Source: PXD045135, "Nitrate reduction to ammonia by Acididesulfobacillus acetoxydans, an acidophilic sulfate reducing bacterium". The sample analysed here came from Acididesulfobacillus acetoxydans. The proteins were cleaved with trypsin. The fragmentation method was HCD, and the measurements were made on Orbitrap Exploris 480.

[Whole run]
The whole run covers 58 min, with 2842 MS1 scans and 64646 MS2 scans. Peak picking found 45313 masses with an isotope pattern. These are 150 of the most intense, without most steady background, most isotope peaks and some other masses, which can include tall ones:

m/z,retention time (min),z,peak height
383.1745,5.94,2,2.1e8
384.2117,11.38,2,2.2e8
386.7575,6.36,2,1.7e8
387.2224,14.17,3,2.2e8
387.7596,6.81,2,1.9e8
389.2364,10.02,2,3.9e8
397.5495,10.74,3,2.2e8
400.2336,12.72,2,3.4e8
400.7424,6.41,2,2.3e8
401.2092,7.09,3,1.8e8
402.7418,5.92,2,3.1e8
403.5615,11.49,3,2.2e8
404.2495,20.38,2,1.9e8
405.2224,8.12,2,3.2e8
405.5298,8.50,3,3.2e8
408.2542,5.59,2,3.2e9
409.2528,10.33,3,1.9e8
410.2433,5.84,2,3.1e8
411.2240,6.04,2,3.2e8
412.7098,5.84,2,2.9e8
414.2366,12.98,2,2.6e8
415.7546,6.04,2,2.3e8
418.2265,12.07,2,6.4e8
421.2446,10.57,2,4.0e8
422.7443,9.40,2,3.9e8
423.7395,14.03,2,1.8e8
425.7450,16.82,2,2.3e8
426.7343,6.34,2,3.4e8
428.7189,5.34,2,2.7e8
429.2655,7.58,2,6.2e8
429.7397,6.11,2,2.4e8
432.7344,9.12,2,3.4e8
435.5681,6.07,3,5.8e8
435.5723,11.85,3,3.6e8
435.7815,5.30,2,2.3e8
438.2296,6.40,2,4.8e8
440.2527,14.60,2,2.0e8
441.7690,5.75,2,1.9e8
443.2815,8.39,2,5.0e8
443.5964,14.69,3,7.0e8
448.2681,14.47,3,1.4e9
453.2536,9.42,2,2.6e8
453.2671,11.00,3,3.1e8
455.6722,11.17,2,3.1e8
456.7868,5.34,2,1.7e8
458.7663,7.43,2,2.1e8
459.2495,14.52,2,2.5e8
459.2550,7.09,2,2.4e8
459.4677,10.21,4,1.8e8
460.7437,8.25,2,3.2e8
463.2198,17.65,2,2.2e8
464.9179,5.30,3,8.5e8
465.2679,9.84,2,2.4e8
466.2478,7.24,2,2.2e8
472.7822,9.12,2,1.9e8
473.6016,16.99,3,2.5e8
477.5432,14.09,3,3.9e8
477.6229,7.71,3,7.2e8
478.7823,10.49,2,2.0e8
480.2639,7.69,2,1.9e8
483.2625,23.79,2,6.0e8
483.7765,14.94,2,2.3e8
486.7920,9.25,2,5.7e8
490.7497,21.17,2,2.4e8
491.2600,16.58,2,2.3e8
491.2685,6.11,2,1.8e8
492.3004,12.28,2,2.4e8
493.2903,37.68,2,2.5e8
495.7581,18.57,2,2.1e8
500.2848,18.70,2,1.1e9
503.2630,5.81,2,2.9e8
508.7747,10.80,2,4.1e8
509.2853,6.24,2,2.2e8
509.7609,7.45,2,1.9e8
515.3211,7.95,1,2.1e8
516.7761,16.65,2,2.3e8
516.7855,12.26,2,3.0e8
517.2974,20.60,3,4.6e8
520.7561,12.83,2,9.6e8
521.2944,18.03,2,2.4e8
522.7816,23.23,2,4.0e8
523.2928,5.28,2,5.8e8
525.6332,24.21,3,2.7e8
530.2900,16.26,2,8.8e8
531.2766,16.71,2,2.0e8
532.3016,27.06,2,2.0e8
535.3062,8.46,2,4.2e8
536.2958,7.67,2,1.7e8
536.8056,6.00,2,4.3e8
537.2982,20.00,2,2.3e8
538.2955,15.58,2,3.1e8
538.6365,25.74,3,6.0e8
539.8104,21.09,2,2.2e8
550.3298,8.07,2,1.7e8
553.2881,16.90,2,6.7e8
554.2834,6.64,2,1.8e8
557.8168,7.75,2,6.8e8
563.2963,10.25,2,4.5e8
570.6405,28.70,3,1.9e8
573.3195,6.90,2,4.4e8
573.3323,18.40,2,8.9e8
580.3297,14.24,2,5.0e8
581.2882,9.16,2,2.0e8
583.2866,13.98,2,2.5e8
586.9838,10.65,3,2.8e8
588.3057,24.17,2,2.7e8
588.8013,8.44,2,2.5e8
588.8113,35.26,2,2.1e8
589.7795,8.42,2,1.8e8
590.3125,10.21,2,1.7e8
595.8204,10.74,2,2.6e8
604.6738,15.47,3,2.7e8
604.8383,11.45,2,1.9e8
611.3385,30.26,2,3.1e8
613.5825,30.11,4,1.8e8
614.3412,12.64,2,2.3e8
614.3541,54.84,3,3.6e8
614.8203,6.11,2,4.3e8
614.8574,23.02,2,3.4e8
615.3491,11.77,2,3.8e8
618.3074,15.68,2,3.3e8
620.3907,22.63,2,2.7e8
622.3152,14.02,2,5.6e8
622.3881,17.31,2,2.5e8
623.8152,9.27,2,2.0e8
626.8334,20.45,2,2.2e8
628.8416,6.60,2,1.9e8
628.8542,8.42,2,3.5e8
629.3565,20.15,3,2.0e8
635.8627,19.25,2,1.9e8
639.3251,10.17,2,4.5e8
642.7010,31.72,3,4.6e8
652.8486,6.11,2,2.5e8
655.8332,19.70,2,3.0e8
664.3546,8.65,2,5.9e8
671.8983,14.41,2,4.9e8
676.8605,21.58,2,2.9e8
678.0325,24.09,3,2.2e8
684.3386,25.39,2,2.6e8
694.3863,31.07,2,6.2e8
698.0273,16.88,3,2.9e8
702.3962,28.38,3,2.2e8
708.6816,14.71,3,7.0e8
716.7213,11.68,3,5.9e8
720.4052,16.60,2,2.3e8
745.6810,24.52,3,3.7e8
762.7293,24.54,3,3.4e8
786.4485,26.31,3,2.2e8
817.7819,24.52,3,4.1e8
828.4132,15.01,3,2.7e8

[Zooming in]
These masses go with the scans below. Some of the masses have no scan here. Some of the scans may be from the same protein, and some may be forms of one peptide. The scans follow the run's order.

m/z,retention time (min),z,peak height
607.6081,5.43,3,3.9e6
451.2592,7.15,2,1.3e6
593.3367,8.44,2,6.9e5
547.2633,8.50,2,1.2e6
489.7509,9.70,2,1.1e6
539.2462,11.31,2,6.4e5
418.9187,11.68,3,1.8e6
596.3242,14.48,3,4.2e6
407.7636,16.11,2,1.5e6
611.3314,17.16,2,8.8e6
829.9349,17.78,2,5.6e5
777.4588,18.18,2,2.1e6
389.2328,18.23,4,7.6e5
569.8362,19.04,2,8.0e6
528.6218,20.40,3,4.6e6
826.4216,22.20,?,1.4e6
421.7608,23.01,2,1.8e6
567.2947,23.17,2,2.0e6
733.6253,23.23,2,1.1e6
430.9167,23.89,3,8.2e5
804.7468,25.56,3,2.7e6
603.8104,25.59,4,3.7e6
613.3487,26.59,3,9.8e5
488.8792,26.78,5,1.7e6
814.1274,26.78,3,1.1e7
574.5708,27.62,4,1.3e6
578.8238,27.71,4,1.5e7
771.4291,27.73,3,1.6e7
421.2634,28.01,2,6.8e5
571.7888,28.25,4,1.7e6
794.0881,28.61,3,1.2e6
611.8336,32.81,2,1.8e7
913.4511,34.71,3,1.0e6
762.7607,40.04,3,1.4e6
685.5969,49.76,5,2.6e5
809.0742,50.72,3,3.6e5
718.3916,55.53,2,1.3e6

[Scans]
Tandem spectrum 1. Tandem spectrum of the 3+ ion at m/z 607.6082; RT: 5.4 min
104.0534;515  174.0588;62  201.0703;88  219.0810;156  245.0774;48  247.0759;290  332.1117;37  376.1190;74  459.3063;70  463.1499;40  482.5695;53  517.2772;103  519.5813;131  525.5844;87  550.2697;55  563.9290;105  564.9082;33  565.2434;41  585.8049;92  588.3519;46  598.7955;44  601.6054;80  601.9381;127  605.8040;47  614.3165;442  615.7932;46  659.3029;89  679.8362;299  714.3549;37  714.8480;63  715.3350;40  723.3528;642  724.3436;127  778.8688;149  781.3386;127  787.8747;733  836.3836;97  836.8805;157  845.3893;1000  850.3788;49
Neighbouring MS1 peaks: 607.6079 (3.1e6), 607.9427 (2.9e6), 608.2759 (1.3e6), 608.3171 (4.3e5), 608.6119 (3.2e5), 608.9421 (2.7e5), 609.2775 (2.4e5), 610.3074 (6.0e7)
Fragment annotation: 459.3063 y4; 588.3519 y5 +E; 517.2772 y9 2+; 585.8049 y10 2+ +H; 614.3165 y11 2+ +G; 679.8362 y12 2+ +M; 723.3528 y13 2+ +S; 482.5695 y13 3+; 787.8747 y14 2+ +E; 525.5844 y14 3+; 845.3893 y15 2+ +D; 563.9290 y15 3+; 247.0759 b2 +MD; 376.1190 b3 +E; 463.1499 b4 +S; 605.8040 y11-NH3 2+; 778.8688 y14-H2O 2+; 836.3836 y15-H2O 2+; 836.8805 y15-NH3 2+; 219.0810 a2; 601.6054 parent-H2O 3+; 601.9381 parent-NH3 3+; 245.0774 internal-DE; 332.1117 internal-DES; 104.0534 M immonium
Top hit: MDESMGHSSRDEVRGK
P(correct): 0.99
From: DUF4264 domain-containing protein (DEACI_1937, A0A8S0VWV7)

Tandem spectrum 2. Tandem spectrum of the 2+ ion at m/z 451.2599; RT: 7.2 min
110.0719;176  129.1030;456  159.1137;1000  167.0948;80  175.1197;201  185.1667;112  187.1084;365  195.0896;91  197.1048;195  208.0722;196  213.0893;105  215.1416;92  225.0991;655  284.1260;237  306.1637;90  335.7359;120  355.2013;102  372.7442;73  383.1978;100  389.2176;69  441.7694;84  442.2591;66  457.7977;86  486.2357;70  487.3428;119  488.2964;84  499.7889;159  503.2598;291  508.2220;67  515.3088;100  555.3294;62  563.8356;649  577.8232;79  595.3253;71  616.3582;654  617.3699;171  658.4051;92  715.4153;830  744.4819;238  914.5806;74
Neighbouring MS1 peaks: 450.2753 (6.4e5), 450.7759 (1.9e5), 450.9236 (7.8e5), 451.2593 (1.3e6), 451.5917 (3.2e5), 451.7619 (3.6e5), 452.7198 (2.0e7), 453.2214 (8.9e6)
Fragment annotation: 389.2176 y4; 503.2598 y5 +N; 715.4153 y7 +VL; 187.1084 b2 +SV; 129.1030 y1-H2O; 486.2357 y5-NH3; 159.1137 a2; 442.2591 parent-H2O 2+
Top hit: SVVLNNGAK
P(correct): 0.90
From: Dipeptide epimerase (DEACI_1991, A0A8S0XYP6)

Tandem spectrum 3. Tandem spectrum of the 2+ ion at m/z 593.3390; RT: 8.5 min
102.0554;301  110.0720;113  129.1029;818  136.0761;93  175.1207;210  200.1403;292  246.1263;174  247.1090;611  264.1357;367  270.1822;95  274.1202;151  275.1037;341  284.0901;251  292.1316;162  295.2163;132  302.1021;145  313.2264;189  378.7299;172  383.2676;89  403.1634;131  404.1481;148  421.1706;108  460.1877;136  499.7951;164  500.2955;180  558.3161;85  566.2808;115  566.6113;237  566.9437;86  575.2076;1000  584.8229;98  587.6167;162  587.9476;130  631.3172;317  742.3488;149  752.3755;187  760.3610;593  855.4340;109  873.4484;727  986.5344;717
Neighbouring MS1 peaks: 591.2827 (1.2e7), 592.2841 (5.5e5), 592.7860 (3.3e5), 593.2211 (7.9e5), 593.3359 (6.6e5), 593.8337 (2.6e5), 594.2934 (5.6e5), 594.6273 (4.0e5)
Fragment annotation: 175.1207 y1 +R; 631.3172 y5; 760.3610 y6 +E; 873.4484 y7 +L; 986.5344 y8 +L; 200.1403 b2 +AK; 313.2264 b3 +L; 742.3488 y6-H2O; 855.4340 y7-H2O; 295.2163 b3-H2O; 584.8229 parent-NH3 2+; 102.0554 E immonium
Top hit: AKLLEAEQQR
P(correct): 0.99
From: Antitoxin (DEACI_2872, A0A8S0W8Y7)

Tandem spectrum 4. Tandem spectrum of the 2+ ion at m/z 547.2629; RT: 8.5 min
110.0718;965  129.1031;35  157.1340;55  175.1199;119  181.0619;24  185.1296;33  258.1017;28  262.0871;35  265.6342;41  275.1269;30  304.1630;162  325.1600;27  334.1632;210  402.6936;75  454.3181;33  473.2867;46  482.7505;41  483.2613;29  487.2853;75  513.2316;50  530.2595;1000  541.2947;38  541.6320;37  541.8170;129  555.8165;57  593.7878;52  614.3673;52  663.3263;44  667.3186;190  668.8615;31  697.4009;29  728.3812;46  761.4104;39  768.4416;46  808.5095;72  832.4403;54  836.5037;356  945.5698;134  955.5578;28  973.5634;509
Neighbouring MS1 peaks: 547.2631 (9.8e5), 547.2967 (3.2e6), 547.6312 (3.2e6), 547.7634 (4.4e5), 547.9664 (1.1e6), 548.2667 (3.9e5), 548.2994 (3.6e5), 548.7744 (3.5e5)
Fragment annotation: 175.1199 y1 +R; 614.3673 y6; 761.4104 y7 +M(ox); 832.4403 y8 +A; 262.0871 b2 +NM(ox); 697.4009 y7-CH4SO; 768.4416 y8-CH4SO
Top hit: NM(ox)AM(ox)GPALTR
P(correct): 0.90
From: Nicotinate-nucleotide--dimethylbenzimidazole phosphoribosyltransferase (cobT, A0A8S0XBY8)
Another precursor seems to contribute: ALLRPVGEHHPEER (3+, m/z 547.30): 185.1296 b2; 304.1630 y2; 454.3181 b4; 530.2595 y4; 667.3186 y5; 836.5037 b8; 973.5634 b9

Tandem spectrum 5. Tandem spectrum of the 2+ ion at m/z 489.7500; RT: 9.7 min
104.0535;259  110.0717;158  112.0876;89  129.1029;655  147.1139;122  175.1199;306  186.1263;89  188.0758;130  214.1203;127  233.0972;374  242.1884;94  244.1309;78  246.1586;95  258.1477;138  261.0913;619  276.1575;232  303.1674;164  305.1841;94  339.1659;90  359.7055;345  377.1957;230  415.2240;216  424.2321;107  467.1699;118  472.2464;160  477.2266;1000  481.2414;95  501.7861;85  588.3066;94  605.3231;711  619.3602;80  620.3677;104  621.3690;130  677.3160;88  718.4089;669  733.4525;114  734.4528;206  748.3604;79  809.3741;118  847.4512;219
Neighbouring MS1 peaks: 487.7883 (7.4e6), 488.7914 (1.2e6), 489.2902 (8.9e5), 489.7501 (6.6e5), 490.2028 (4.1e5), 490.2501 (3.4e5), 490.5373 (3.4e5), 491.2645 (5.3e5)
Fragment annotation: 175.1199 y1 +R; 477.2266 y4 +GMN; 605.3231 y5 +K; 303.1674 y5 2+; 718.4089 y6 +L; 359.7055 y6 2+; 847.4512 y7 +E; 424.2321 y7 2+; 261.0913 b2 +ME; 415.2240 y7-H2O 2+; 233.0972 a2; 481.2414 parent-NH3 2+; 186.1263 internal-KG; 242.1884 internal-LK; 104.0535 M immonium; 112.0876 R-NH3 immonium
Top hit: MELKGMNR
P(correct): 0.99
From: PAPS reductase/FAD synthetase protein (DEACI_0021, A0A8S0Y4L5)

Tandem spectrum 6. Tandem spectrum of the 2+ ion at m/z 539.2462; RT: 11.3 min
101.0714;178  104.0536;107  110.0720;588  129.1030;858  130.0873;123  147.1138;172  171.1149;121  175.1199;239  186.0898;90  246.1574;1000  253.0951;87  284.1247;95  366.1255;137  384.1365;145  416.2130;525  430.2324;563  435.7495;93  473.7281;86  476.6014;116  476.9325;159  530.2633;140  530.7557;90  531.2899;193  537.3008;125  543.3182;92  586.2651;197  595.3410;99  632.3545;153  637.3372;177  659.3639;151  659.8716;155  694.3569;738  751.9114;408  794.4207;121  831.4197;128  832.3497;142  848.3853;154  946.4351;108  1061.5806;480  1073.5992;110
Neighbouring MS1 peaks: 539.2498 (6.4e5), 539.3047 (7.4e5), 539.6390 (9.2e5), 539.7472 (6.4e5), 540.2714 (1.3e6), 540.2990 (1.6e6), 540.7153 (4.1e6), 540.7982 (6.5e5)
Fragment annotation: 175.1199 y1 +R; 246.1574 y2 +A; 637.3372 y5 +YLD; 694.3569 y6 +G; 831.4197 y7 +H; 416.2130 y7 2+; 946.4351 y8 +D; 473.7281 y8 2+; 384.1365 b3 +MDH; 366.1255 b3-H2O; 253.0951 internal-DH; 104.0536 M immonium; 110.0720 H immonium
Top hit: MDHGYLDAR
P(correct): 0.99
From: UDP-N-acetylglucosamine 1-carboxyvinyltransferase (murA, A0A8S0VVK7)
Another precursor seems to contribute: IGQGAKPGIGGHLPGEK (3+, m/z 539.31): 147.1138 y1; 171.1149 b2; 430.2324 y4; 543.3182 y5; 794.4207 y8; 1061.5806 y11; 1073.5992 b12

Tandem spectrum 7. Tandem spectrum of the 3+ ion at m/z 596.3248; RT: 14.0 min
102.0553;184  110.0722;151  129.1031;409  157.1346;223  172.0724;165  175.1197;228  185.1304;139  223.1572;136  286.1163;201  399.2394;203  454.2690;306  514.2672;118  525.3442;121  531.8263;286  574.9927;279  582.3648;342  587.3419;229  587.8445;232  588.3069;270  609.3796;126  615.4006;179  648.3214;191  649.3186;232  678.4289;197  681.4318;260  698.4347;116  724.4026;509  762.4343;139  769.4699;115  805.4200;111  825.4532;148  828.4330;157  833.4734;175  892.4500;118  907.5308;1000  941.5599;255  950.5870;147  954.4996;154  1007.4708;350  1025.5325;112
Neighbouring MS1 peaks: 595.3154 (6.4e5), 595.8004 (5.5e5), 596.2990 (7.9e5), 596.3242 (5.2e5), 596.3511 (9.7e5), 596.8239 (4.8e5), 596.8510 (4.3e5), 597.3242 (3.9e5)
Fragment annotation: 615.4006 y5; 762.4343 y6 +M(ox); 833.4734 y7 +A; 399.2394 b3 +RIE; 609.3796 b5 +PL; 724.4026 b6 +D; 825.4532 b7 +T; 954.4996 b8 +E; 1025.5325 b9 +A; 129.1031 y1-H2O; 698.4347 y6-CH4SO; 769.4699 y7-CH4SO; 574.9927 parent-CH4SO 3+; 102.0553 E immonium
Top hit: RIEPLDTEAM(ox)AQIRK
P(correct): 0.99
From: Nicotinate-nucleotide--dimethylbenzimidazole phosphoribosyltransferase (cobT, A0A8S0XBY8)
Another precursor seems to contribute: NGNPEVGPPAIK (2+, m/z 596.82): 172.0724 b2; 286.1163 b3; 525.3442 y5; 582.3648 y6; 681.4318 y7; 907.5308 y9

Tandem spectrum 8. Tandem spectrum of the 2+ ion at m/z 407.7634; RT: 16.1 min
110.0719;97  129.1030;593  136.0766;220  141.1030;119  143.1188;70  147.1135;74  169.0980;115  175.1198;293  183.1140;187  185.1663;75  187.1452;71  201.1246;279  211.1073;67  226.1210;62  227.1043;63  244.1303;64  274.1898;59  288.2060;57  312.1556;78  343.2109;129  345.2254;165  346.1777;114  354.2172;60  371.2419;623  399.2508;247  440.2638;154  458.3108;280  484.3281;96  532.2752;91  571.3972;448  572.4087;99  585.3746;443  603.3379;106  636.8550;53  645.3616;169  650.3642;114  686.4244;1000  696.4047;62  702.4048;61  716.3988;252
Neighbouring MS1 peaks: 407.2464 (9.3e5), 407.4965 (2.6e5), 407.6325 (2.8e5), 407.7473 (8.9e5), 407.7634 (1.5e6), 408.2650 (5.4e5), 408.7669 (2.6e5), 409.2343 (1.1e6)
Fragment annotation: 175.1198 y1 +R; 288.2060 y2 +L; 345.2254 y3 +G; 458.3108 y4 +L; 571.3972 y5 +L; 686.4244 y6 +D; 244.1303 b2 +KD; 226.1210 b2-H2O; 227.1043 b2-NH3; 399.2508 parent-NH3 2+
Top hit: KDLLGLR
P(correct): 0.99
From: Dipeptide epimerase (DEACI_1991, A0A8S0XYP6)

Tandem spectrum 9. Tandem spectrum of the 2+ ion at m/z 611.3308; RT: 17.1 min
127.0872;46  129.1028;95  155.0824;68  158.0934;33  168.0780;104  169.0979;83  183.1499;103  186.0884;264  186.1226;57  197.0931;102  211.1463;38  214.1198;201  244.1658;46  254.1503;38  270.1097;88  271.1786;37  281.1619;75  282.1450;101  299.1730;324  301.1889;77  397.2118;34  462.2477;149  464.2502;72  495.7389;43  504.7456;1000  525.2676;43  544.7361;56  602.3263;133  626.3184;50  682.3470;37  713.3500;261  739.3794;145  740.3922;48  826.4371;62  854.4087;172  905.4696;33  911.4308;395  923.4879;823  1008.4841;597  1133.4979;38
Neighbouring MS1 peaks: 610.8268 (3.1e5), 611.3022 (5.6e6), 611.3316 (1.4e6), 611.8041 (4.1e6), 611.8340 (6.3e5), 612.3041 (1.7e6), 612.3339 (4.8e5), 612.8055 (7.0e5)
Fragment annotation: 397.2118 y3 +SYK; 525.2676 y5 +GA; 626.3184 y6 +T; 713.3500 y7 +S; 826.4371 y8 +I; 923.4879 y9 +P; 462.2477 y9 2+; 186.0884 b2 +QG; 299.1730 b3 +I; 129.1028 y1-H2O; 905.4696 y9-H2O; 168.0780 b2-H2O; 281.1619 b3-H2O; 282.1450 b3-NH3; 158.0934 a2; 271.1786 a3; 602.3263 parent-H2O 2+; 183.1499 internal-IP-CO; 211.1463 internal-IP
Top hit: QGIPISTGASYK
P(correct): 0.99
From: PAPS reductase/FAD synthetase protein (DEACI_0021, A0A8S0Y4L5)
Another precursor seems to contribute: VNPGDGAFYGPK (2+, m/z 611.30): 214.1198 b2; 244.1658 y2; 301.1889 y3; 464.2502 y4; 739.3794 y7; 854.4087 y8; 911.4308 y9; 1008.4841 y10

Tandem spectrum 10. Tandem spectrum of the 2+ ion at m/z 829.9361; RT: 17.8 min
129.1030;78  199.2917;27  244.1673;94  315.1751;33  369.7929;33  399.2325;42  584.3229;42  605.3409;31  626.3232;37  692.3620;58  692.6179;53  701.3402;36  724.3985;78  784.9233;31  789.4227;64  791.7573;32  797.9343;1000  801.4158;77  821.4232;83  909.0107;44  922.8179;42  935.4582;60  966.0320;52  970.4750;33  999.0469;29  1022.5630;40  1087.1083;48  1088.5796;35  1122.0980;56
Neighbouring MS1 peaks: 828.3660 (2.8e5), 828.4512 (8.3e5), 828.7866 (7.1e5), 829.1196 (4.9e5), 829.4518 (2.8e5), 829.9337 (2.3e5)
Fragment annotation: 935.4582 y8; 399.2325 b3 +RIE; 724.3985 b6 +PLD; 797.9343 parent-CH4SO 2+; 821.4232 parent-NH3 2+
Top hit: RIEPLDTEAM(ox)AQIR
P(correct): 0.60
From: Nicotinate-nucleotide--dimethylbenzimidazole phosphoribosyltransferase (cobT, A0A8S0XBY8), if the peptide is right

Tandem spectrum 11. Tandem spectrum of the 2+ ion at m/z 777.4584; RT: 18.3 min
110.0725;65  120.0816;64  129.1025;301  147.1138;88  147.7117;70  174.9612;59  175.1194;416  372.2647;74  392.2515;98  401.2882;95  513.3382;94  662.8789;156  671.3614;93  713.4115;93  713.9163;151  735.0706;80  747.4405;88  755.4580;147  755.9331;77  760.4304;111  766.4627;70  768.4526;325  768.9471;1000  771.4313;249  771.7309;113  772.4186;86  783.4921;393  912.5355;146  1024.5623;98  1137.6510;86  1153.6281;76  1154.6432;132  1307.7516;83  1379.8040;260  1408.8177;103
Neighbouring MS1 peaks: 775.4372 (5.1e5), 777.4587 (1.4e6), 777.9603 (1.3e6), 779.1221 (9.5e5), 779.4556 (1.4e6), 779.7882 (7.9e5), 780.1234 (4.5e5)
Fragment annotation: 175.1194 y1 +R; 401.2882 y3 +IL; 783.4921 y6 +PRE; 392.2515 y6 2+; 912.5355 y7 +E; 1154.6432 y9 +IE; 662.8789 y11 2+ +GI; 713.4115 y12 2+ +T; 513.3382 b5; 771.4313 b7 +EE; 1024.5623 b9 +PR; 1153.6281 b10 +E; 1379.8040 b12 +IL; 766.4627 y6-NH3; 1137.6510 y9-NH3; 1307.7516 y11-NH3; 768.4526 parent-H2O 2+; 768.9471 parent-NH3 2+; 713.9163 y12 2+ 13C
Top hit: KTGIIEEPREILR
P(correct): 0.99
From: 4Fe-4S ferredoxin, iron-sulphur binding, conserved site (DEACI_4128, A0A8S0Y4V7)

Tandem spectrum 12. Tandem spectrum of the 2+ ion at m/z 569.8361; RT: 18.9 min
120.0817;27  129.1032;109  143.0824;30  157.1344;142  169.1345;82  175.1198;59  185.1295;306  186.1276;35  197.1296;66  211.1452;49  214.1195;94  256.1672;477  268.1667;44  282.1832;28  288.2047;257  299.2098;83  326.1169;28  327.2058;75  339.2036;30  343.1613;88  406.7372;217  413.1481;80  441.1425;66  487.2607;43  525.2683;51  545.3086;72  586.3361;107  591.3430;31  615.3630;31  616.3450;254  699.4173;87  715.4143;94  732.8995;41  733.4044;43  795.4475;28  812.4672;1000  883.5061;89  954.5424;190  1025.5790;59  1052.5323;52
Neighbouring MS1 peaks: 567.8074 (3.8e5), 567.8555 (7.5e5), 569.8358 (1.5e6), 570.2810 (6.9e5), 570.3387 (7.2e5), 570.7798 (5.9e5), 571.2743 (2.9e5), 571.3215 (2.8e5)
Fragment annotation: 175.1198 y1 +R; 288.2047 y2 +L; 545.3086 y5 +AAD; 616.3450 y6 +A; 715.4143 y7 +V; 812.4672 y8 +P; 406.7372 y8 2+; 883.5061 y9 +A; 954.5424 y10 +A; 1025.5790 y11 +A; 185.1295 b2 +LA; 256.1672 b3 +A; 327.2058 b4 +A; 795.4475 y8-NH3; 157.1344 a2; 299.2098 a4; 143.0824 internal-AA; 169.1345 internal-PV-CO; 197.1296 internal-PV; 214.1195 internal-AAA; 268.1667 internal-APV; 339.2036 internal-AAPV; 525.2683 internal-PVAAAD
Top hit: LAAAPVAAADLR
P(correct): 0.99
From: UDP-N-acetylglucosamine 1-carboxyvinyltransferase (murA, A0A8S0VVK7)

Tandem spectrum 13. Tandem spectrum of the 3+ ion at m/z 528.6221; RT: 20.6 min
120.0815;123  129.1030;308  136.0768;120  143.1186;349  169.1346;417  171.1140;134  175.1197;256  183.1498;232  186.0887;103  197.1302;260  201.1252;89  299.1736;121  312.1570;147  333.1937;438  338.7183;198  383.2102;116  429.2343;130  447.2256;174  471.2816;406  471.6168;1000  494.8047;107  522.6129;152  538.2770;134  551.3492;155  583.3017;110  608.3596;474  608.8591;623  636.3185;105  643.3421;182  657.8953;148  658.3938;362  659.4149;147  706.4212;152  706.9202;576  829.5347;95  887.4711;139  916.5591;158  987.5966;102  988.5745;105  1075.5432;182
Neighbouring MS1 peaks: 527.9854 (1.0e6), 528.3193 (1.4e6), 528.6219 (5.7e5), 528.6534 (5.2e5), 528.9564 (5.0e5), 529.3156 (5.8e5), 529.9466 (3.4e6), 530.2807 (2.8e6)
Compared with scan 9, this peptide measures about 362.20 Da heavier. Recurring here: scan 9's b2 and b3. Moved by the same mass, divided by the ion's charge: scan 9's y5 to 887.4711 (y8 here), y9 2+ to 643.3421 (y12 2+ here).
Fragment annotation: 887.4711 y8; 538.2770 y10 2+ +ST; 643.3421 y12 2+ +PI; 429.2343 y12 3+; 186.0887 b2 +QG; 299.1736 b3 +I; 1075.5432 b11; 129.1030 y1-H2O; 522.6129 parent-H2O 3+; 120.0815 F immonium; 136.0768 Y immonium
Top hit: QGIPISTGASYKFSK
P(correct): 0.90
From: PAPS reductase/FAD synthetase protein (DEACI_0021, A0A8S0Y4L5)

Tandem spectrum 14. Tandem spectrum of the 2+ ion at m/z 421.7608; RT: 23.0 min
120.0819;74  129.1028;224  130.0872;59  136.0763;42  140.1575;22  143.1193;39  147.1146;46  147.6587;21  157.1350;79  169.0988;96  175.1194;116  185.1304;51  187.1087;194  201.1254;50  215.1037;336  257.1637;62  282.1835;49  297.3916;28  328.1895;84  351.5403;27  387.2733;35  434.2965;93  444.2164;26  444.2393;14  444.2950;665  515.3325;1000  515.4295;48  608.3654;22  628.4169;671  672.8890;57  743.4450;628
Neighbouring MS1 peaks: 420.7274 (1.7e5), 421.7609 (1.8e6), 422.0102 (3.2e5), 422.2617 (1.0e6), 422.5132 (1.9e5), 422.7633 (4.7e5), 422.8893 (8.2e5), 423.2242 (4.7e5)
Fragment annotation: 175.1194 y1 +R; 387.2733 y3 +IV; 444.2950 y4 +G; 515.3325 y5 +A; 628.4169 y6 +I; 743.4450 y7 +D; 215.1037 b2 +VD; 328.1895 b3 +I; 257.1637 y2-NH3; 187.1087 a2; 157.1350 internal-IA-CO; 185.1304 internal-IA
Top hit: VDIAGIVR
P(correct): 0.99
From: 4Fe-4S ferredoxin, iron-sulphur binding, conserved site (DEACI_4128, A0A8S0Y4V7)

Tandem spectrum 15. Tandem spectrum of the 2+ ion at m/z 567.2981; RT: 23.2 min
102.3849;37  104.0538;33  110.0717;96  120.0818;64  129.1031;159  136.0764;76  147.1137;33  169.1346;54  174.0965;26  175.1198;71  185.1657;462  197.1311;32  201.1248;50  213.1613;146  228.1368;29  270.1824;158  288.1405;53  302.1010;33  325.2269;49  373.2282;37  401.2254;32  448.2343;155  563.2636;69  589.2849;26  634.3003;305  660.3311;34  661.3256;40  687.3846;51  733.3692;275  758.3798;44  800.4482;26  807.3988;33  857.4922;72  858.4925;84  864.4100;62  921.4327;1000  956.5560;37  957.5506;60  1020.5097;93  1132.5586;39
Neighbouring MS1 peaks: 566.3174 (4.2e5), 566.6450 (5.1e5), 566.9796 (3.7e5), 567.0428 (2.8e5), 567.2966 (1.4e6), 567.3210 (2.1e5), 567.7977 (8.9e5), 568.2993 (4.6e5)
Fragment annotation: 175.1198 y1 +R; 448.2343 y4 +AMA; 563.2636 y5 +D; 634.3003 y6 +A; 733.3692 y7 +V; 864.4100 y8 +M; 921.4327 y9 +G; 1020.5097 y10 +V; 213.1613 b2 +IV; 270.1824 b3 +G; 401.2254 b4 +M; 185.1657 a2; 373.2282 a4; 288.1405 internal-VGM; 104.0538 M immonium
Top hit: IVGMVADAMAR
P(correct): 0.99
From: 4Fe-4S ferredoxin, iron-sulphur binding, conserved site (DEACI_4128, A0A8S0Y4V7)

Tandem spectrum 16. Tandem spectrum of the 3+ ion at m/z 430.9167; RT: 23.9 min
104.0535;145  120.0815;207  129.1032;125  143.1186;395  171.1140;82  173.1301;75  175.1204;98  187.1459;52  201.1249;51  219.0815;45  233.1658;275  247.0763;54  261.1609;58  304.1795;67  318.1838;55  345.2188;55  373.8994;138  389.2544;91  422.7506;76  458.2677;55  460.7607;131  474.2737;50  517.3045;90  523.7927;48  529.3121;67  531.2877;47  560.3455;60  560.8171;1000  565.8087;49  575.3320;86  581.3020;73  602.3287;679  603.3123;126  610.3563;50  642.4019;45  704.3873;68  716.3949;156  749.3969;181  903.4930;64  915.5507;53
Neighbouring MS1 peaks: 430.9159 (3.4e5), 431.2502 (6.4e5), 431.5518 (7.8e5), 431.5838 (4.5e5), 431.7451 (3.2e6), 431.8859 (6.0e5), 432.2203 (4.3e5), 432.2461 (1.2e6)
Fragment annotation: 175.1204 y1 +R; 460.7607 y7 2+; 517.3045 y8 2+ +L; 560.8171 y9 2+ +S; 610.3563 y10 2+ +V; 171.1140 b2 +AV; 704.3873 y5-NH3; 903.4930 y7-NH3; 143.1186 a2
Top hit: AVSLAQYLNRR
P(correct): 0.99
From: Dipeptide epimerase (DEACI_1991, A0A8S0XYP6)

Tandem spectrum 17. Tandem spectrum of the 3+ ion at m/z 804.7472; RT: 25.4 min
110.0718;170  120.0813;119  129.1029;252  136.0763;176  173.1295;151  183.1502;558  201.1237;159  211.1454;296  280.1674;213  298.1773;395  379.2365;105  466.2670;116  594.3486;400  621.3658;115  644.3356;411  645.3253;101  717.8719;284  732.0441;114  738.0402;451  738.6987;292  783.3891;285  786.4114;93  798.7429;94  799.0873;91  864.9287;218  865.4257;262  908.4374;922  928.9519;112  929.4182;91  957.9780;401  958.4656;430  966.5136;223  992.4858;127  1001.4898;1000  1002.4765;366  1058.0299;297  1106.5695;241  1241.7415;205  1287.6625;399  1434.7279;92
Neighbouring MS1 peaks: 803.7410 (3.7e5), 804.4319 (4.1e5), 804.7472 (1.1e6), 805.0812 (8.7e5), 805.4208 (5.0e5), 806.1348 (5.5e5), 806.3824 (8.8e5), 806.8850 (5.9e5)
Fragment annotation: 594.3486 y5; 966.5136 y9; 1287.6625 y12 +PSH; 644.3356 y12 2+; 1434.7279 y13 +F; 717.8719 y13 2+; 783.3891 y14 2+ +M; 864.9287 y15 2+ +Y; 908.4374 y16 2+ +S; 957.9780 y17 2+ +V; 1001.4898 y18 2+ +S; 1058.0299 y19 2+ +L; 1106.5695 y20 2+ +P; 738.0402 y20 3+; 201.1237 b2 +LS; 298.1773 b3 +P; 958.4656 b18 2+; 129.1029 y1-H2O; 992.4858 y18-H2O 2+; 280.1674 b3-H2O; 173.1295 a2; 798.7429 parent-H2O 3+; 183.1502 internal-PL-CO; 211.1454 internal-PL; 110.0718 H immonium; 120.0813 F immonium; 136.0763 Y immonium; 865.4257 y15 2+ 13C
Top hit: LSPLSVSYMFPSHGSVEPGHRK
P(correct): 0.99
From: Nicotinate-nucleotide--dimethylbenzimidazole phosphoribosyltransferase (cobT, A0A8S0XBY8)

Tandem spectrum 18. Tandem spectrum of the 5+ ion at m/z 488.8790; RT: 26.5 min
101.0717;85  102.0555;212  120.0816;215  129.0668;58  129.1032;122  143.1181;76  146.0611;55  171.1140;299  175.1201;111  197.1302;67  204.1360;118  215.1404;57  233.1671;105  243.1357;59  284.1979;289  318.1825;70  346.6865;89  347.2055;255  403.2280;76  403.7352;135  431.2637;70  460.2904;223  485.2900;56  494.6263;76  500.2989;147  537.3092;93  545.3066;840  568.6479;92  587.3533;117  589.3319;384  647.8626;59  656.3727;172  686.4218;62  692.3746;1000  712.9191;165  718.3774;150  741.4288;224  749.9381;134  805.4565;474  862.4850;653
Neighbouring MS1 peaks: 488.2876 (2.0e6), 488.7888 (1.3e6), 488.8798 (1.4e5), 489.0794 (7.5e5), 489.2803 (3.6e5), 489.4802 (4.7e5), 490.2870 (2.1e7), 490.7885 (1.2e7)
Fragment annotation: 175.1201 y1 +R; 347.2055 y3 +AT; 460.2904 y4 +I; 589.3319 y5 +E; 718.3774 y6 +E; 656.3727 b12 2+; 712.9191 b13 2+ +L; 741.4288 b14 2+ +G; 494.6263 b14 3+; 805.4565 b15 2+ +Q; 537.3092 b15 3+; 692.3746 y13-H2O 2+; 647.8626 b12-NH3 2+; 143.1181 internal-LG-CO; 171.1140 internal-LG; 197.1302 internal-LT-H2O; 215.1404 internal-LT; 243.1357 internal-LE; 101.0717 Q immonium; 102.0555 E immonium
Top hit: KRLDSLTKPQGSLGQLEEIATR
P(correct): 0.90
From: Nicotinate-nucleotide--dimethylbenzimidazole phosphoribosyltransferase (cobT, A0A8S0XBY8)

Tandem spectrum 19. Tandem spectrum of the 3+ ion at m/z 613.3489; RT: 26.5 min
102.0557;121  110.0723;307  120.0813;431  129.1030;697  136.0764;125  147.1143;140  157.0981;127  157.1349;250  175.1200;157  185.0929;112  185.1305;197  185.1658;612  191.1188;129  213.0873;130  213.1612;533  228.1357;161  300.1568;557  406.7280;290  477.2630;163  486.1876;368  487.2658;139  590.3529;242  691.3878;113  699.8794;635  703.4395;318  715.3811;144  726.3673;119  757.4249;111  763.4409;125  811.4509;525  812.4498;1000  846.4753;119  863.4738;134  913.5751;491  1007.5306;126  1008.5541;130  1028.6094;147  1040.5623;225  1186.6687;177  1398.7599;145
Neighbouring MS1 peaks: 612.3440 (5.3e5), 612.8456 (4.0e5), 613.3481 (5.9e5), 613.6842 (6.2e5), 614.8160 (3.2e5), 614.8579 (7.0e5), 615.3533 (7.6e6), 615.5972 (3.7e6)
Fragment annotation: 147.1143 y1 +K; 477.2630 y4 +DSK; 590.3529 y5 +L; 703.4395 y6 +I; 913.5751 y8 +PI; 1028.6094 y9 +D; 1186.6687 y11 +SA; 1398.7599 y13 +PD; 699.8794 y13 2+; 213.1612 b2 +IV; 846.4753 b16 2+; 129.1030 y1-H2O; 185.1658 a2; 486.1876 internal-PDSAD
Top hit: IVINPDSADPIILDSKK
P(correct): 0.99
From: Hydantoin utilization protein B (DEACI_1536, A0A8S0VWH6)

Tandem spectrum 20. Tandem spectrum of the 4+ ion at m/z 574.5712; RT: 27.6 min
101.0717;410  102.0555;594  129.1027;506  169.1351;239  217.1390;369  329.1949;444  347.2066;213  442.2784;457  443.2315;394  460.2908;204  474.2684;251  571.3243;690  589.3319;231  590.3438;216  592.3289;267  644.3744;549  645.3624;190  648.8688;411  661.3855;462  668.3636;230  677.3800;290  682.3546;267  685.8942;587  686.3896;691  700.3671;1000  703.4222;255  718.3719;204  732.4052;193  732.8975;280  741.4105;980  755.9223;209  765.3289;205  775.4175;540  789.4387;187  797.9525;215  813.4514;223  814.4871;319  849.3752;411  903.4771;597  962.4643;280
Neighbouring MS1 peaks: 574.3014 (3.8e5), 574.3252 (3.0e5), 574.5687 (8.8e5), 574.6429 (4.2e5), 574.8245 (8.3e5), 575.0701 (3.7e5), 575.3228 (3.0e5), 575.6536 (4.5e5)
Fragment annotation: 347.2066 y3 +ATR; 460.2908 y4 +I; 589.3319 y5 +E; 718.3719 y6 +E; 686.3896 b6; 814.4871 b7 +K; 592.3289 b11 2+; 648.8688 b12 2+ +L; 677.3800 b13 2+ +G; 732.8975 b14 2+ +Q(-nh3); 789.4387 b15 2+ +L; 329.1949 y3-H2O; 442.2784 y4-H2O; 571.3243 y5-H2O; 700.3671 y6-H2O; 813.4514 y7-H2O; 101.0717 Q immonium; 102.0555 E immonium
Top hit: RLDSLTKPQGSLGQ(-nh3)LEEIATR
P(correct): 0.40
From: Nicotinate-nucleotide--dimethylbenzimidazole phosphoribosyltransferase (cobT, A0A8S0XBY8), if the peptide is right

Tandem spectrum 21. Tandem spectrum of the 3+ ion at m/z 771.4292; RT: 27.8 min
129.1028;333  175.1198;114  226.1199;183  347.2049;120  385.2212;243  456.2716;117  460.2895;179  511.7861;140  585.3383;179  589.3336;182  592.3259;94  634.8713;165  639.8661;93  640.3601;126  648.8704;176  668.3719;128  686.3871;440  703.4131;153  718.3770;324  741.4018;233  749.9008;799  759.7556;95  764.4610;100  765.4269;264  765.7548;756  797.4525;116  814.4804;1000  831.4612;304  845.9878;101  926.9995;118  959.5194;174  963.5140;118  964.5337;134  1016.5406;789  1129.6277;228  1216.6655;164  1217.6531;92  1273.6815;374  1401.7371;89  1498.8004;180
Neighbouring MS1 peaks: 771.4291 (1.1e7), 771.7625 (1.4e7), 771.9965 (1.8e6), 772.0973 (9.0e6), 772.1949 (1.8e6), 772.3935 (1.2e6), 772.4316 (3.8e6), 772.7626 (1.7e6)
Relative to scan 18, this peptide measures about 128.09 Da lighter. The peaks in common include scan 18's y1, y3, y4, y5 and y6. Shifted by that mass, divided by the ion's charge: scan 18's b12 2+ to 592.3259 (b11 2+ here), b13 2+ to 648.8704 (b12 2+ here).
Fragment annotation: 175.1198 y1 +R; 347.2049 y3 +AT; 460.2895 y4 +I; 589.3336 y5 +E; 718.3770 y6 +E; 831.4612 y7 +L; 959.5194 y8 +Q; 1016.5406 y9 +G; 1129.6277 y10 +L; 1216.6655 y11 +S; 1273.6815 y12 +G; 1401.7371 y13 +Q; 1498.8004 y14 +P; 749.9008 y14 2+; 964.5337 y18 2+; 385.2212 b3 +RLD; 585.3383 b5 +SL; 686.3871 b6 +T; 814.4804 b7 +K; 456.2716 b8 2+ +P; 592.3259 b11 2+ +QGS; 648.8704 b12 2+ +L; 926.9995 b17 2+; 668.3719 b6-H2O; 797.4525 b7-NH3; 511.7861 b9-NH3 2+; 639.8661 b12-H2O 2+; 640.3601 b12-NH3 2+; 765.4269 parent-H2O 3+; 765.7548 parent-NH3 3+; 226.1199 internal-PQ
Top hit: RLDSLTKPQGSLGQLEEIATR
P(correct): 0.99
From: Nicotinate-nucleotide--dimethylbenzimidazole phosphoribosyltransferase (cobT, A0A8S0XBY8)

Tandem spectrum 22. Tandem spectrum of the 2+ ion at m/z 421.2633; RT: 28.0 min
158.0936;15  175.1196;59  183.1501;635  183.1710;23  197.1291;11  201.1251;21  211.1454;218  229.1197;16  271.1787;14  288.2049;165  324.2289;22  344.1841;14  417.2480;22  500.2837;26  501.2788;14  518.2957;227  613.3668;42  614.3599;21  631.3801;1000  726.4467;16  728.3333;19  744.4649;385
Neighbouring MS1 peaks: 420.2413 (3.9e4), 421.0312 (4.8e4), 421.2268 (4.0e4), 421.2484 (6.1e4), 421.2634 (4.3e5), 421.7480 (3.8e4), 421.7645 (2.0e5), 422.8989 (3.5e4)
Fragment annotation: 175.1196 y1 +R; 288.2049 y2 +L; 417.2480 y3 +E; 518.2957 y4 +T; 631.3801 y5 +L; 744.4649 y6 +I; 211.1454 b2 +PI; 324.2289 b3 +L; 158.0936 y1-NH3; 271.1787 y2-NH3; 500.2837 y4-H2O; 613.3668 y5-H2O; 614.3599 y5-NH3; 183.1501 a2; 344.1841 internal-LTE
Top hit: PILTELR
P(correct): 0.99
From: M20/DapE protein YgeY (DEACI_0290, A0A8S0W5B2)

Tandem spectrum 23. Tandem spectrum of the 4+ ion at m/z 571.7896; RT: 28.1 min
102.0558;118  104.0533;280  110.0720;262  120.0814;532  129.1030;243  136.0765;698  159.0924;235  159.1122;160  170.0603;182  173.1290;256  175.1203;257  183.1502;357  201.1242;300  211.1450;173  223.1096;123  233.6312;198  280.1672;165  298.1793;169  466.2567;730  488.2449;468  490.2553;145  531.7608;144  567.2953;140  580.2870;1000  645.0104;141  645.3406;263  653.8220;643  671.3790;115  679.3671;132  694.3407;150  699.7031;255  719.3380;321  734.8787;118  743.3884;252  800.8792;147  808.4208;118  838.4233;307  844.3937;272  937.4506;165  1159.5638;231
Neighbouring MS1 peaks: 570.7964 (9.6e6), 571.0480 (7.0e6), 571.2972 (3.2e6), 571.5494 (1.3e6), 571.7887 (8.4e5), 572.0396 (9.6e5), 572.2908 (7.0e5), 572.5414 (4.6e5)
Compared with scan 17, this peptide measures about 128.09 Da lighter. Shared peaks include that scan's b2 and b3. Shifted by that mass, divided by the ion's charge: that scan's y5 to 466.2567 (y4 here), y9 to 838.4233 (y8 here), y12 to 1159.5638 (y11 here), y12 2+ to 580.2870 (y11 2+ here), y13 2+ to 653.8220 (y12 2+ here).
Fragment annotation: 175.1203 y1 +R; 466.2567 y4 +PGH; 233.6312 y4 2+; 838.4233 y8; 488.2449 y9 2+ +H; 531.7608 y10 2+ +S; 1159.5638 y11 +P; 580.2870 y11 2+; 653.8220 y12 2+ +F; 719.3380 y13 2+ +M; 800.8792 y14 2+ +Y; 844.3937 y15 2+ +S; 937.4506 y17 2+ +SV; 201.1242 b2 +LS; 298.1793 b3 +P; 280.1672 b3-H2O; 173.1290 a2; 183.1502 internal-PL-CO; 211.1450 internal-PL; 102.0558 E immonium; 104.0533 M immonium; 110.0720 H immonium; 120.0814 F immonium; 136.0765 Y immonium
Top hit: LSPLSVSYMFPSHGSVEPGHR
P(correct): 0.99
From: Nicotinate-nucleotide--dimethylbenzimidazole phosphoribosyltransferase (cobT, A0A8S0XBY8)

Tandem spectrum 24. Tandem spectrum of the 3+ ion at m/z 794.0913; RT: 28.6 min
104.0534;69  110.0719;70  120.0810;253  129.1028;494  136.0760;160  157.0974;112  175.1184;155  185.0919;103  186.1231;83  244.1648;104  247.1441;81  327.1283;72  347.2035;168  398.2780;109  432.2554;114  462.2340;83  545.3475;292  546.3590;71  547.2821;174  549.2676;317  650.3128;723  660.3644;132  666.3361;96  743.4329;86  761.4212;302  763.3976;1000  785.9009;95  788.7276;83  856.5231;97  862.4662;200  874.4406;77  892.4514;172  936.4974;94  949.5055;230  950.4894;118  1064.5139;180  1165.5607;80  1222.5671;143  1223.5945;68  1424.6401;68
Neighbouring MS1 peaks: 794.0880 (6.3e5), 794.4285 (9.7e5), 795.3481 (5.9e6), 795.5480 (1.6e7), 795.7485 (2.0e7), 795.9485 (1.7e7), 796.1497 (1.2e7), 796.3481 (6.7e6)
Fragment annotation: 175.1184 y1 +R; 347.2035 y3 +TA; 462.2340 y4 +D; 549.2676 y5 +S; 650.3128 y6 +T; 763.3976 y7 +L; 862.4662 y8 +V; 949.5055 y9 +S; 1064.5139 y10 +D; 1165.5607 y11 +T; 1222.5671 y12 +G; 398.2780 b4; 545.3475 b5 +F; 743.4329 b7 +PT; 856.5231 b8 +L; 247.1441 internal-VF; 120.0810 F immonium
Top hit: GLKVFPTLTGGSGTDSVLTSDTAR
P(correct): 0.99
From: Glycoside hydrolase superfamily (DEACI_0245, A0A8S0W691)

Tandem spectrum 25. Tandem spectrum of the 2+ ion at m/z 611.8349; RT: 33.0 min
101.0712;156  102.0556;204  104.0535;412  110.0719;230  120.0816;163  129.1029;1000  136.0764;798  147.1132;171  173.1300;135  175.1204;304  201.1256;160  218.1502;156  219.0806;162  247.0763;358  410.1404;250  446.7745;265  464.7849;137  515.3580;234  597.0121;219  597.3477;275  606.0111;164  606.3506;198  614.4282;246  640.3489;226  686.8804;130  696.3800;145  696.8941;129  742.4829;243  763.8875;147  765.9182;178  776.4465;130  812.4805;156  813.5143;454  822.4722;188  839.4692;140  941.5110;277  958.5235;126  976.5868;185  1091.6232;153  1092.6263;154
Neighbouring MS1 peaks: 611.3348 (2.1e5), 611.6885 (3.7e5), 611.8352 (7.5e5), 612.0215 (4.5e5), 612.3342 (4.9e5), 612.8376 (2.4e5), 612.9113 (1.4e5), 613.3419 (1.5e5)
Fragment annotation: 147.1132 y1 +K; 218.1502 y2 +A; 515.3580 y5 +LAL; 614.4282 y6 +V; 742.4829 y7 +Q; 813.5143 y8 +A; 976.5868 y9 +Y; 1091.6232 y10 +D; 247.0763 b2 +MD; 410.1404 b3 +Y; 129.1029 y1-H2O; 201.1256 y2-NH3; 219.0806 a2; 101.0712 Q immonium; 104.0535 M immonium; 136.0764 Y immonium; 1092.6263 y10 13C
Top hit: MDYAQVLALAK
P(correct): 0.99
From: M20/DapE protein YgeY (DEACI_0290, A0A8S0W5B2)

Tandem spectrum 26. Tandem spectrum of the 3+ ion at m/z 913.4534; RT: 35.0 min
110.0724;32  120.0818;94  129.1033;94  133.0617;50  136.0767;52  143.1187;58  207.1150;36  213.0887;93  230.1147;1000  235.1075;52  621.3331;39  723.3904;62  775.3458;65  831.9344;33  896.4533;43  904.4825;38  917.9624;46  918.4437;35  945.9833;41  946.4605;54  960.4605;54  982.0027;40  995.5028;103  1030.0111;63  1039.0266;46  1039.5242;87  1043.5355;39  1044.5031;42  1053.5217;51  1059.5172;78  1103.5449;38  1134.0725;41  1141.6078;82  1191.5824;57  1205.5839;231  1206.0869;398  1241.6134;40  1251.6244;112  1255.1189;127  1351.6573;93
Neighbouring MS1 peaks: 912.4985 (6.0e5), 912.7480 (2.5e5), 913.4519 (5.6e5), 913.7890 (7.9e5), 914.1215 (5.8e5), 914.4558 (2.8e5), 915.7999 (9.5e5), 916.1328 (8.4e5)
Fragment annotation: 133.0617 y1 +N; 230.1147 y2 +P; 775.3458 b7; 960.4605 b9 +GK; 1351.6573 b12 +LMF; 995.5028 b20 2+; 1039.0266 b21 2+ +S; 1205.5839 b24 2+ +FAD; 1255.1189 b25 2+ +V; 213.0887 y2-NH3; 1030.0111 b21-H2O 2+; 1103.5449 b22-H2O 2+; 207.1150 internal-SF-CO; 235.1075 internal-SF; 120.0818 F immonium; 136.0767 Y immonium; 1039.5242 b21 2+ 13C; 1206.0869 b24 2+ 13C
Top hit: GGPEYRDGKLMFPGGTGLGVSFADVPN
P(correct): 0.90
From: Dipeptide epimerase (DEACI_1991, A0A8S0XYP6)

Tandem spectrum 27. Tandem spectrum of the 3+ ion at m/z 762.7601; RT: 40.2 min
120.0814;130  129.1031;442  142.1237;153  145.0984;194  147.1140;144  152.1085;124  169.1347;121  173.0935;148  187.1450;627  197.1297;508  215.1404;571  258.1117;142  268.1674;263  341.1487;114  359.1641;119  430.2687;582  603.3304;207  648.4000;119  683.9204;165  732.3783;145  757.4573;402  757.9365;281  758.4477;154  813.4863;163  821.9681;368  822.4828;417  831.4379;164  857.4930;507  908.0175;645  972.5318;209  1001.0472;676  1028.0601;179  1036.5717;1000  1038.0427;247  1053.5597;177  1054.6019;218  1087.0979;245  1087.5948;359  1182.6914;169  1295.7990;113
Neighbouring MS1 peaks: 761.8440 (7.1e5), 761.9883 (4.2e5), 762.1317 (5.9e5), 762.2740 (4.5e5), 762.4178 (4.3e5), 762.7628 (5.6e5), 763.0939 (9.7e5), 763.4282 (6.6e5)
Fragment annotation: 147.1140 y1 +K; 430.2687 y4 +PSV; 813.4863 y7 +RNL; 1182.6914 y10 +QQI; 1295.7990 y11 +L; 648.4000 y11 2+; 683.9204 y12 2+ +A; 757.4573 y13 2+ +F; 821.9681 y14 2+ +E; 857.4930 y15 2+ +A; 908.0175 y16 2+ +T; 972.5318 y17 2+ +E; 1001.0472 y18 2+ +G; 1036.5717 y19 2+ +A; 1087.0979 y20 2+ +T; 215.1404 b2 +LT; 129.1031 y1-H2O; 1028.0601 y19-NH3 2+; 197.1297 b2-H2O; 268.1674 b3-H2O; 187.1450 a2; 145.0984 internal-TA-CO; 173.0935 internal-TA; 258.1117 internal-AGE; 120.0814 F immonium; 1087.5948 y20 2+ 13C
Top hit: LTAGETAEFALQQIRNLPSVK
P(correct): 0.99
From: M20/DapE protein YgeY (DEACI_0290, A0A8S0W5B2)

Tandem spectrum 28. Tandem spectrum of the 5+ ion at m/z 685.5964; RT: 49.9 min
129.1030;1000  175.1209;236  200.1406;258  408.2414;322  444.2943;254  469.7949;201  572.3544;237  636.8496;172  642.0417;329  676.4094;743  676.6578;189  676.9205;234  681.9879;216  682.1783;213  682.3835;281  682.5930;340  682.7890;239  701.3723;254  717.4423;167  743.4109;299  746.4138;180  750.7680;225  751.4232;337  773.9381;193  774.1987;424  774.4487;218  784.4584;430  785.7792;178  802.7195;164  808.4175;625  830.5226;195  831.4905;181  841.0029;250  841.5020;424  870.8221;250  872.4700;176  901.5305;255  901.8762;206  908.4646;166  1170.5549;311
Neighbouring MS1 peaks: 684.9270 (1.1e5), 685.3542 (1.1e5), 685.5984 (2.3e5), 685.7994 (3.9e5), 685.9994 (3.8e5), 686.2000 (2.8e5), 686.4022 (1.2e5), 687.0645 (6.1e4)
Fragment annotation: none
Top hit: none found

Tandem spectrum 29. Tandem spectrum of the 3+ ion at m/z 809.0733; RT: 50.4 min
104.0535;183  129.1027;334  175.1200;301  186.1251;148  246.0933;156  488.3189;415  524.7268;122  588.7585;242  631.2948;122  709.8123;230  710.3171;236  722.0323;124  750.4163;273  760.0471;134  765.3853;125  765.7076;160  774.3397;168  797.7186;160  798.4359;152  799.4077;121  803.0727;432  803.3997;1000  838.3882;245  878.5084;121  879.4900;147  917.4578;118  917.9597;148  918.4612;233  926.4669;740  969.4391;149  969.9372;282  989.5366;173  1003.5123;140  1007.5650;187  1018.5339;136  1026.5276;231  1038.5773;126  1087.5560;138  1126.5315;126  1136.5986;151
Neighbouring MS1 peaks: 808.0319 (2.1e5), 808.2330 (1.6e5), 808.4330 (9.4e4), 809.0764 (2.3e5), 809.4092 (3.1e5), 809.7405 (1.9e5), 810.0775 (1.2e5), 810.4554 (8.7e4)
Fragment annotation: 175.1200 y1 +R; 488.3189 y4 +SLL; 750.4163 y6 +FD; 878.5084 y7 +K; 1007.5650 y8 +E; 1136.5986 y9 +E; 926.4669 y15 2+; 1026.5276 y17 2+ +SL; 765.3853 y19 3+ +NQ; 246.0933 b2 +MN; 838.3882 b14 2+; 969.4391 b16 2+ +FD; 989.5366 y8-H2O; 917.4578 y15-H2O 2+; 917.9597 y15-NH3 2+; 803.0727 parent-H2O 3+; 803.3997 parent-NH3 3+; 104.0535 M immonium; 918.4612 y15-NH3 2+ 13C; 969.9372 b16 2+ 13C
Top hit: MNQSLPPLEQLEEKFDSLLR + a potassium ion in place of a proton (+37.956 Da) (site open)
P(correct): 0.40
From: Nicotinate-nucleotide--dimethylbenzimidazole phosphoribosyltransferase (cobT, A0A8S0XBY8), if the peptide is right

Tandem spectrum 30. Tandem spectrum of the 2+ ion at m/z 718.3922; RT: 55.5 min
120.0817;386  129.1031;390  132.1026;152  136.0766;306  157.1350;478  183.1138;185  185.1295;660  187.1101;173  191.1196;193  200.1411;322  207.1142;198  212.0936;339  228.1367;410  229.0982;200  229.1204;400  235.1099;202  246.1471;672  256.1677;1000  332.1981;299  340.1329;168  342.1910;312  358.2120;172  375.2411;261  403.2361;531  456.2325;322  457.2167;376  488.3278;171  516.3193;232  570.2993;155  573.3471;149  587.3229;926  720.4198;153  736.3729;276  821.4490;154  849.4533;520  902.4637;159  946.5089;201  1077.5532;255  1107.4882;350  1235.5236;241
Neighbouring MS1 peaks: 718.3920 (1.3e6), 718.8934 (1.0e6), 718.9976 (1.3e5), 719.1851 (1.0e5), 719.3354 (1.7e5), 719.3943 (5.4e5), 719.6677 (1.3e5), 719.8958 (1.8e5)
Fragment annotation: 132.1026 y1 +L; 246.1471 y2 +N; 587.3229 y5 +PML; 185.1295 b2 +AL; 256.1677 b3 +A; 403.2361 b4 +F; 516.3193 b5 +L; 573.3471 b6 +G; 720.4198 b7 +F; 849.4533 b8 +E; 946.5089 b9 +P; 1077.5532 b10 +M; 228.1367 y2-H2O; 229.1204 y2-NH3; 570.2993 y5-NH3; 902.4637 y8-H2O; 157.1350 a2; 375.2411 a4; 488.3278 a5; 332.1981 internal-LAF; 456.2325 internal-PMLN; 120.0817 F immonium
Top hit: ALAFLGFEPMLNL
P(correct): 0.99
From: Nicotinate-nucleotide--dimethylbenzimidazole phosphoribosyltransferase (cobT, A0A8S0XBY8)

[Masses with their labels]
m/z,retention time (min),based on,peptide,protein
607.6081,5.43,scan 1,MDESMGHSSRDEVRGK,DUF4264 domain-containing protein (A0A8S0VWV7)
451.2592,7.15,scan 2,SVVLNNGAK,Dipeptide epimerase (A0A8S0XYP6)
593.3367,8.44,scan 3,AKLLEAEQQR,Antitoxin (A0A8S0W8Y7)
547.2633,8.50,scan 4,NM(ox)AM(ox)GPALTR,cobT
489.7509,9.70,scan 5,MELKGMNR,PAPS reductase/FAD synthetase protein (A0A8S0Y4L5)
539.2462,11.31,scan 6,MDHGYLDAR,murA
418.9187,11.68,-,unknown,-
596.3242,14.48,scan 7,RIEPLDTEAM(ox)AQIRK,cobT
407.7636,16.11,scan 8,KDLLGLR,Dipeptide epimerase (A0A8S0XYP6)
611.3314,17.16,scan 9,QGIPISTGASYK,PAPS reductase/FAD synthetase protein (A0A8S0Y4L5)
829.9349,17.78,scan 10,RIEPLDTEAM(ox)AQIR (uncertain),"cobT, if the peptide is right"
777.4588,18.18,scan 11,KTGIIEEPREILR,"4Fe-4S ferredoxin, iron-sulphur binding, conserved site (A0A8S0Y4V7)"
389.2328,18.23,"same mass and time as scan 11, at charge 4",KTGIIEEPREILR,"4Fe-4S ferredoxin, iron-sulphur binding, conserved site (A0A8S0Y4V7)"
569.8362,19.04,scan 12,LAAAPVAAADLR,murA
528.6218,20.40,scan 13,QGIPISTGASYKFSK,PAPS reductase/FAD synthetase protein (A0A8S0Y4L5)
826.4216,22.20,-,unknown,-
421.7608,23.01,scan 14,VDIAGIVR,"4Fe-4S ferredoxin, iron-sulphur binding, conserved site (A0A8S0Y4V7)"
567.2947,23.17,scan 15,IVGMVADAMAR,"4Fe-4S ferredoxin, iron-sulphur binding, conserved site (A0A8S0Y4V7)"
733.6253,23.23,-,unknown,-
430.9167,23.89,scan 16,AVSLAQYLNRR,Dipeptide epimerase (A0A8S0XYP6)
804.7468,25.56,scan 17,LSPLSVSYMFPSHGSVEPGHRK,cobT
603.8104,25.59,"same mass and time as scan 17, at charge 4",LSPLSVSYMFPSHGSVEPGHRK,cobT
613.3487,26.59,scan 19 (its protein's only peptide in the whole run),IVINPDSADPIILDSKK,Hydantoin utilization protein B (A0A8S0VWH6) (rests on one peptide)
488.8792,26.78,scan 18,KRLDSLTKPQGSLGQLEEIATR,cobT
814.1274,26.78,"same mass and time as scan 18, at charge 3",KRLDSLTKPQGSLGQLEEIATR,cobT
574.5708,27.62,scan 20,RLDSLTKPQGSLGQ(-nh3)LEEIATR (only a guess),"cobT, if the peptide is right"
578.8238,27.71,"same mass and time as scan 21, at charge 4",RLDSLTKPQGSLGQLEEIATR,cobT
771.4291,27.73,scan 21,RLDSLTKPQGSLGQLEEIATR,cobT
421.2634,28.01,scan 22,PILTELR,M20/DapE protein YgeY (A0A8S0W5B2)
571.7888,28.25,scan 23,LSPLSVSYMFPSHGSVEPGHR,cobT
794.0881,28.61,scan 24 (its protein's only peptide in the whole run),GLKVFPTLTGGSGTDSVLTSDTAR,Glycoside hydrolase superfamily (A0A8S0W691) (rests on one peptide)
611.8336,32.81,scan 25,MDYAQVLALAK,M20/DapE protein YgeY (A0A8S0W5B2)
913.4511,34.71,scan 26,GGPEYRDGKLMFPGGTGLGVSFADVPN,Dipeptide epimerase (A0A8S0XYP6)
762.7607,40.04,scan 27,LTAGETAEFALQQIRNLPSVK,M20/DapE protein YgeY (A0A8S0W5B2)
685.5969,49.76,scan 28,unknown,-
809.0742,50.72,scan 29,MNQSLPPLEQLEEKFDSLLR with a potassium ion in place of a proton (+37.956 Da); the site is not settled (only a guess),"cobT, if the peptide is right"
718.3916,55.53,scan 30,ALAFLGFEPMLNL,cobT

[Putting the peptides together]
- Scans 2, 8, 16 and 26: 4 peptides of Dipeptide epimerase (DEACI_1991, A0A8S0XYP6). These scans cover residues 95-103, 119-129, 226-232 and 335-361 of its 361 residues.
- Scans 4, 7, 17, 18, 21, 23 and 30: 7 peptides of Nicotinate-nucleotide--dimethylbenzimidazole phosphoribosyltransferase (cobT, A0A8S0XBY8). These scans cover residues 21-56, 147-156 and 288-322 of its 362 residues. Scans 10, 20 and 29 may belong here too.
- Scans 5, 9 and 13: 3 peptides of PAPS reductase/FAD synthetase protein (DEACI_0021, A0A8S0Y4L5). These scans cover residues 514-521 and 663-677 of its 777 residues.
- Scans 6 and 12: 2 peptides of UDP-N-acetylglucosamine 1-carboxyvinyltransferase (murA, A0A8S0VVK7). These scans cover residues 139-147 and 359-370 of its 416 residues.
- Scans 11, 14 and 15: 3 peptides of 4Fe-4S ferredoxin, iron-sulphur binding, conserved site (DEACI_4128, A0A8S0Y4V7). These scans cover residues 92-99, 220-230 and 300-312 of its 414 residues.
- Scans 22, 25 and 27: 3 peptides of M20/DapE protein YgeY (DEACI_0290, A0A8S0W5B2). These scans cover residues 1-11, 212-218 and 262-282 of its 414 residues.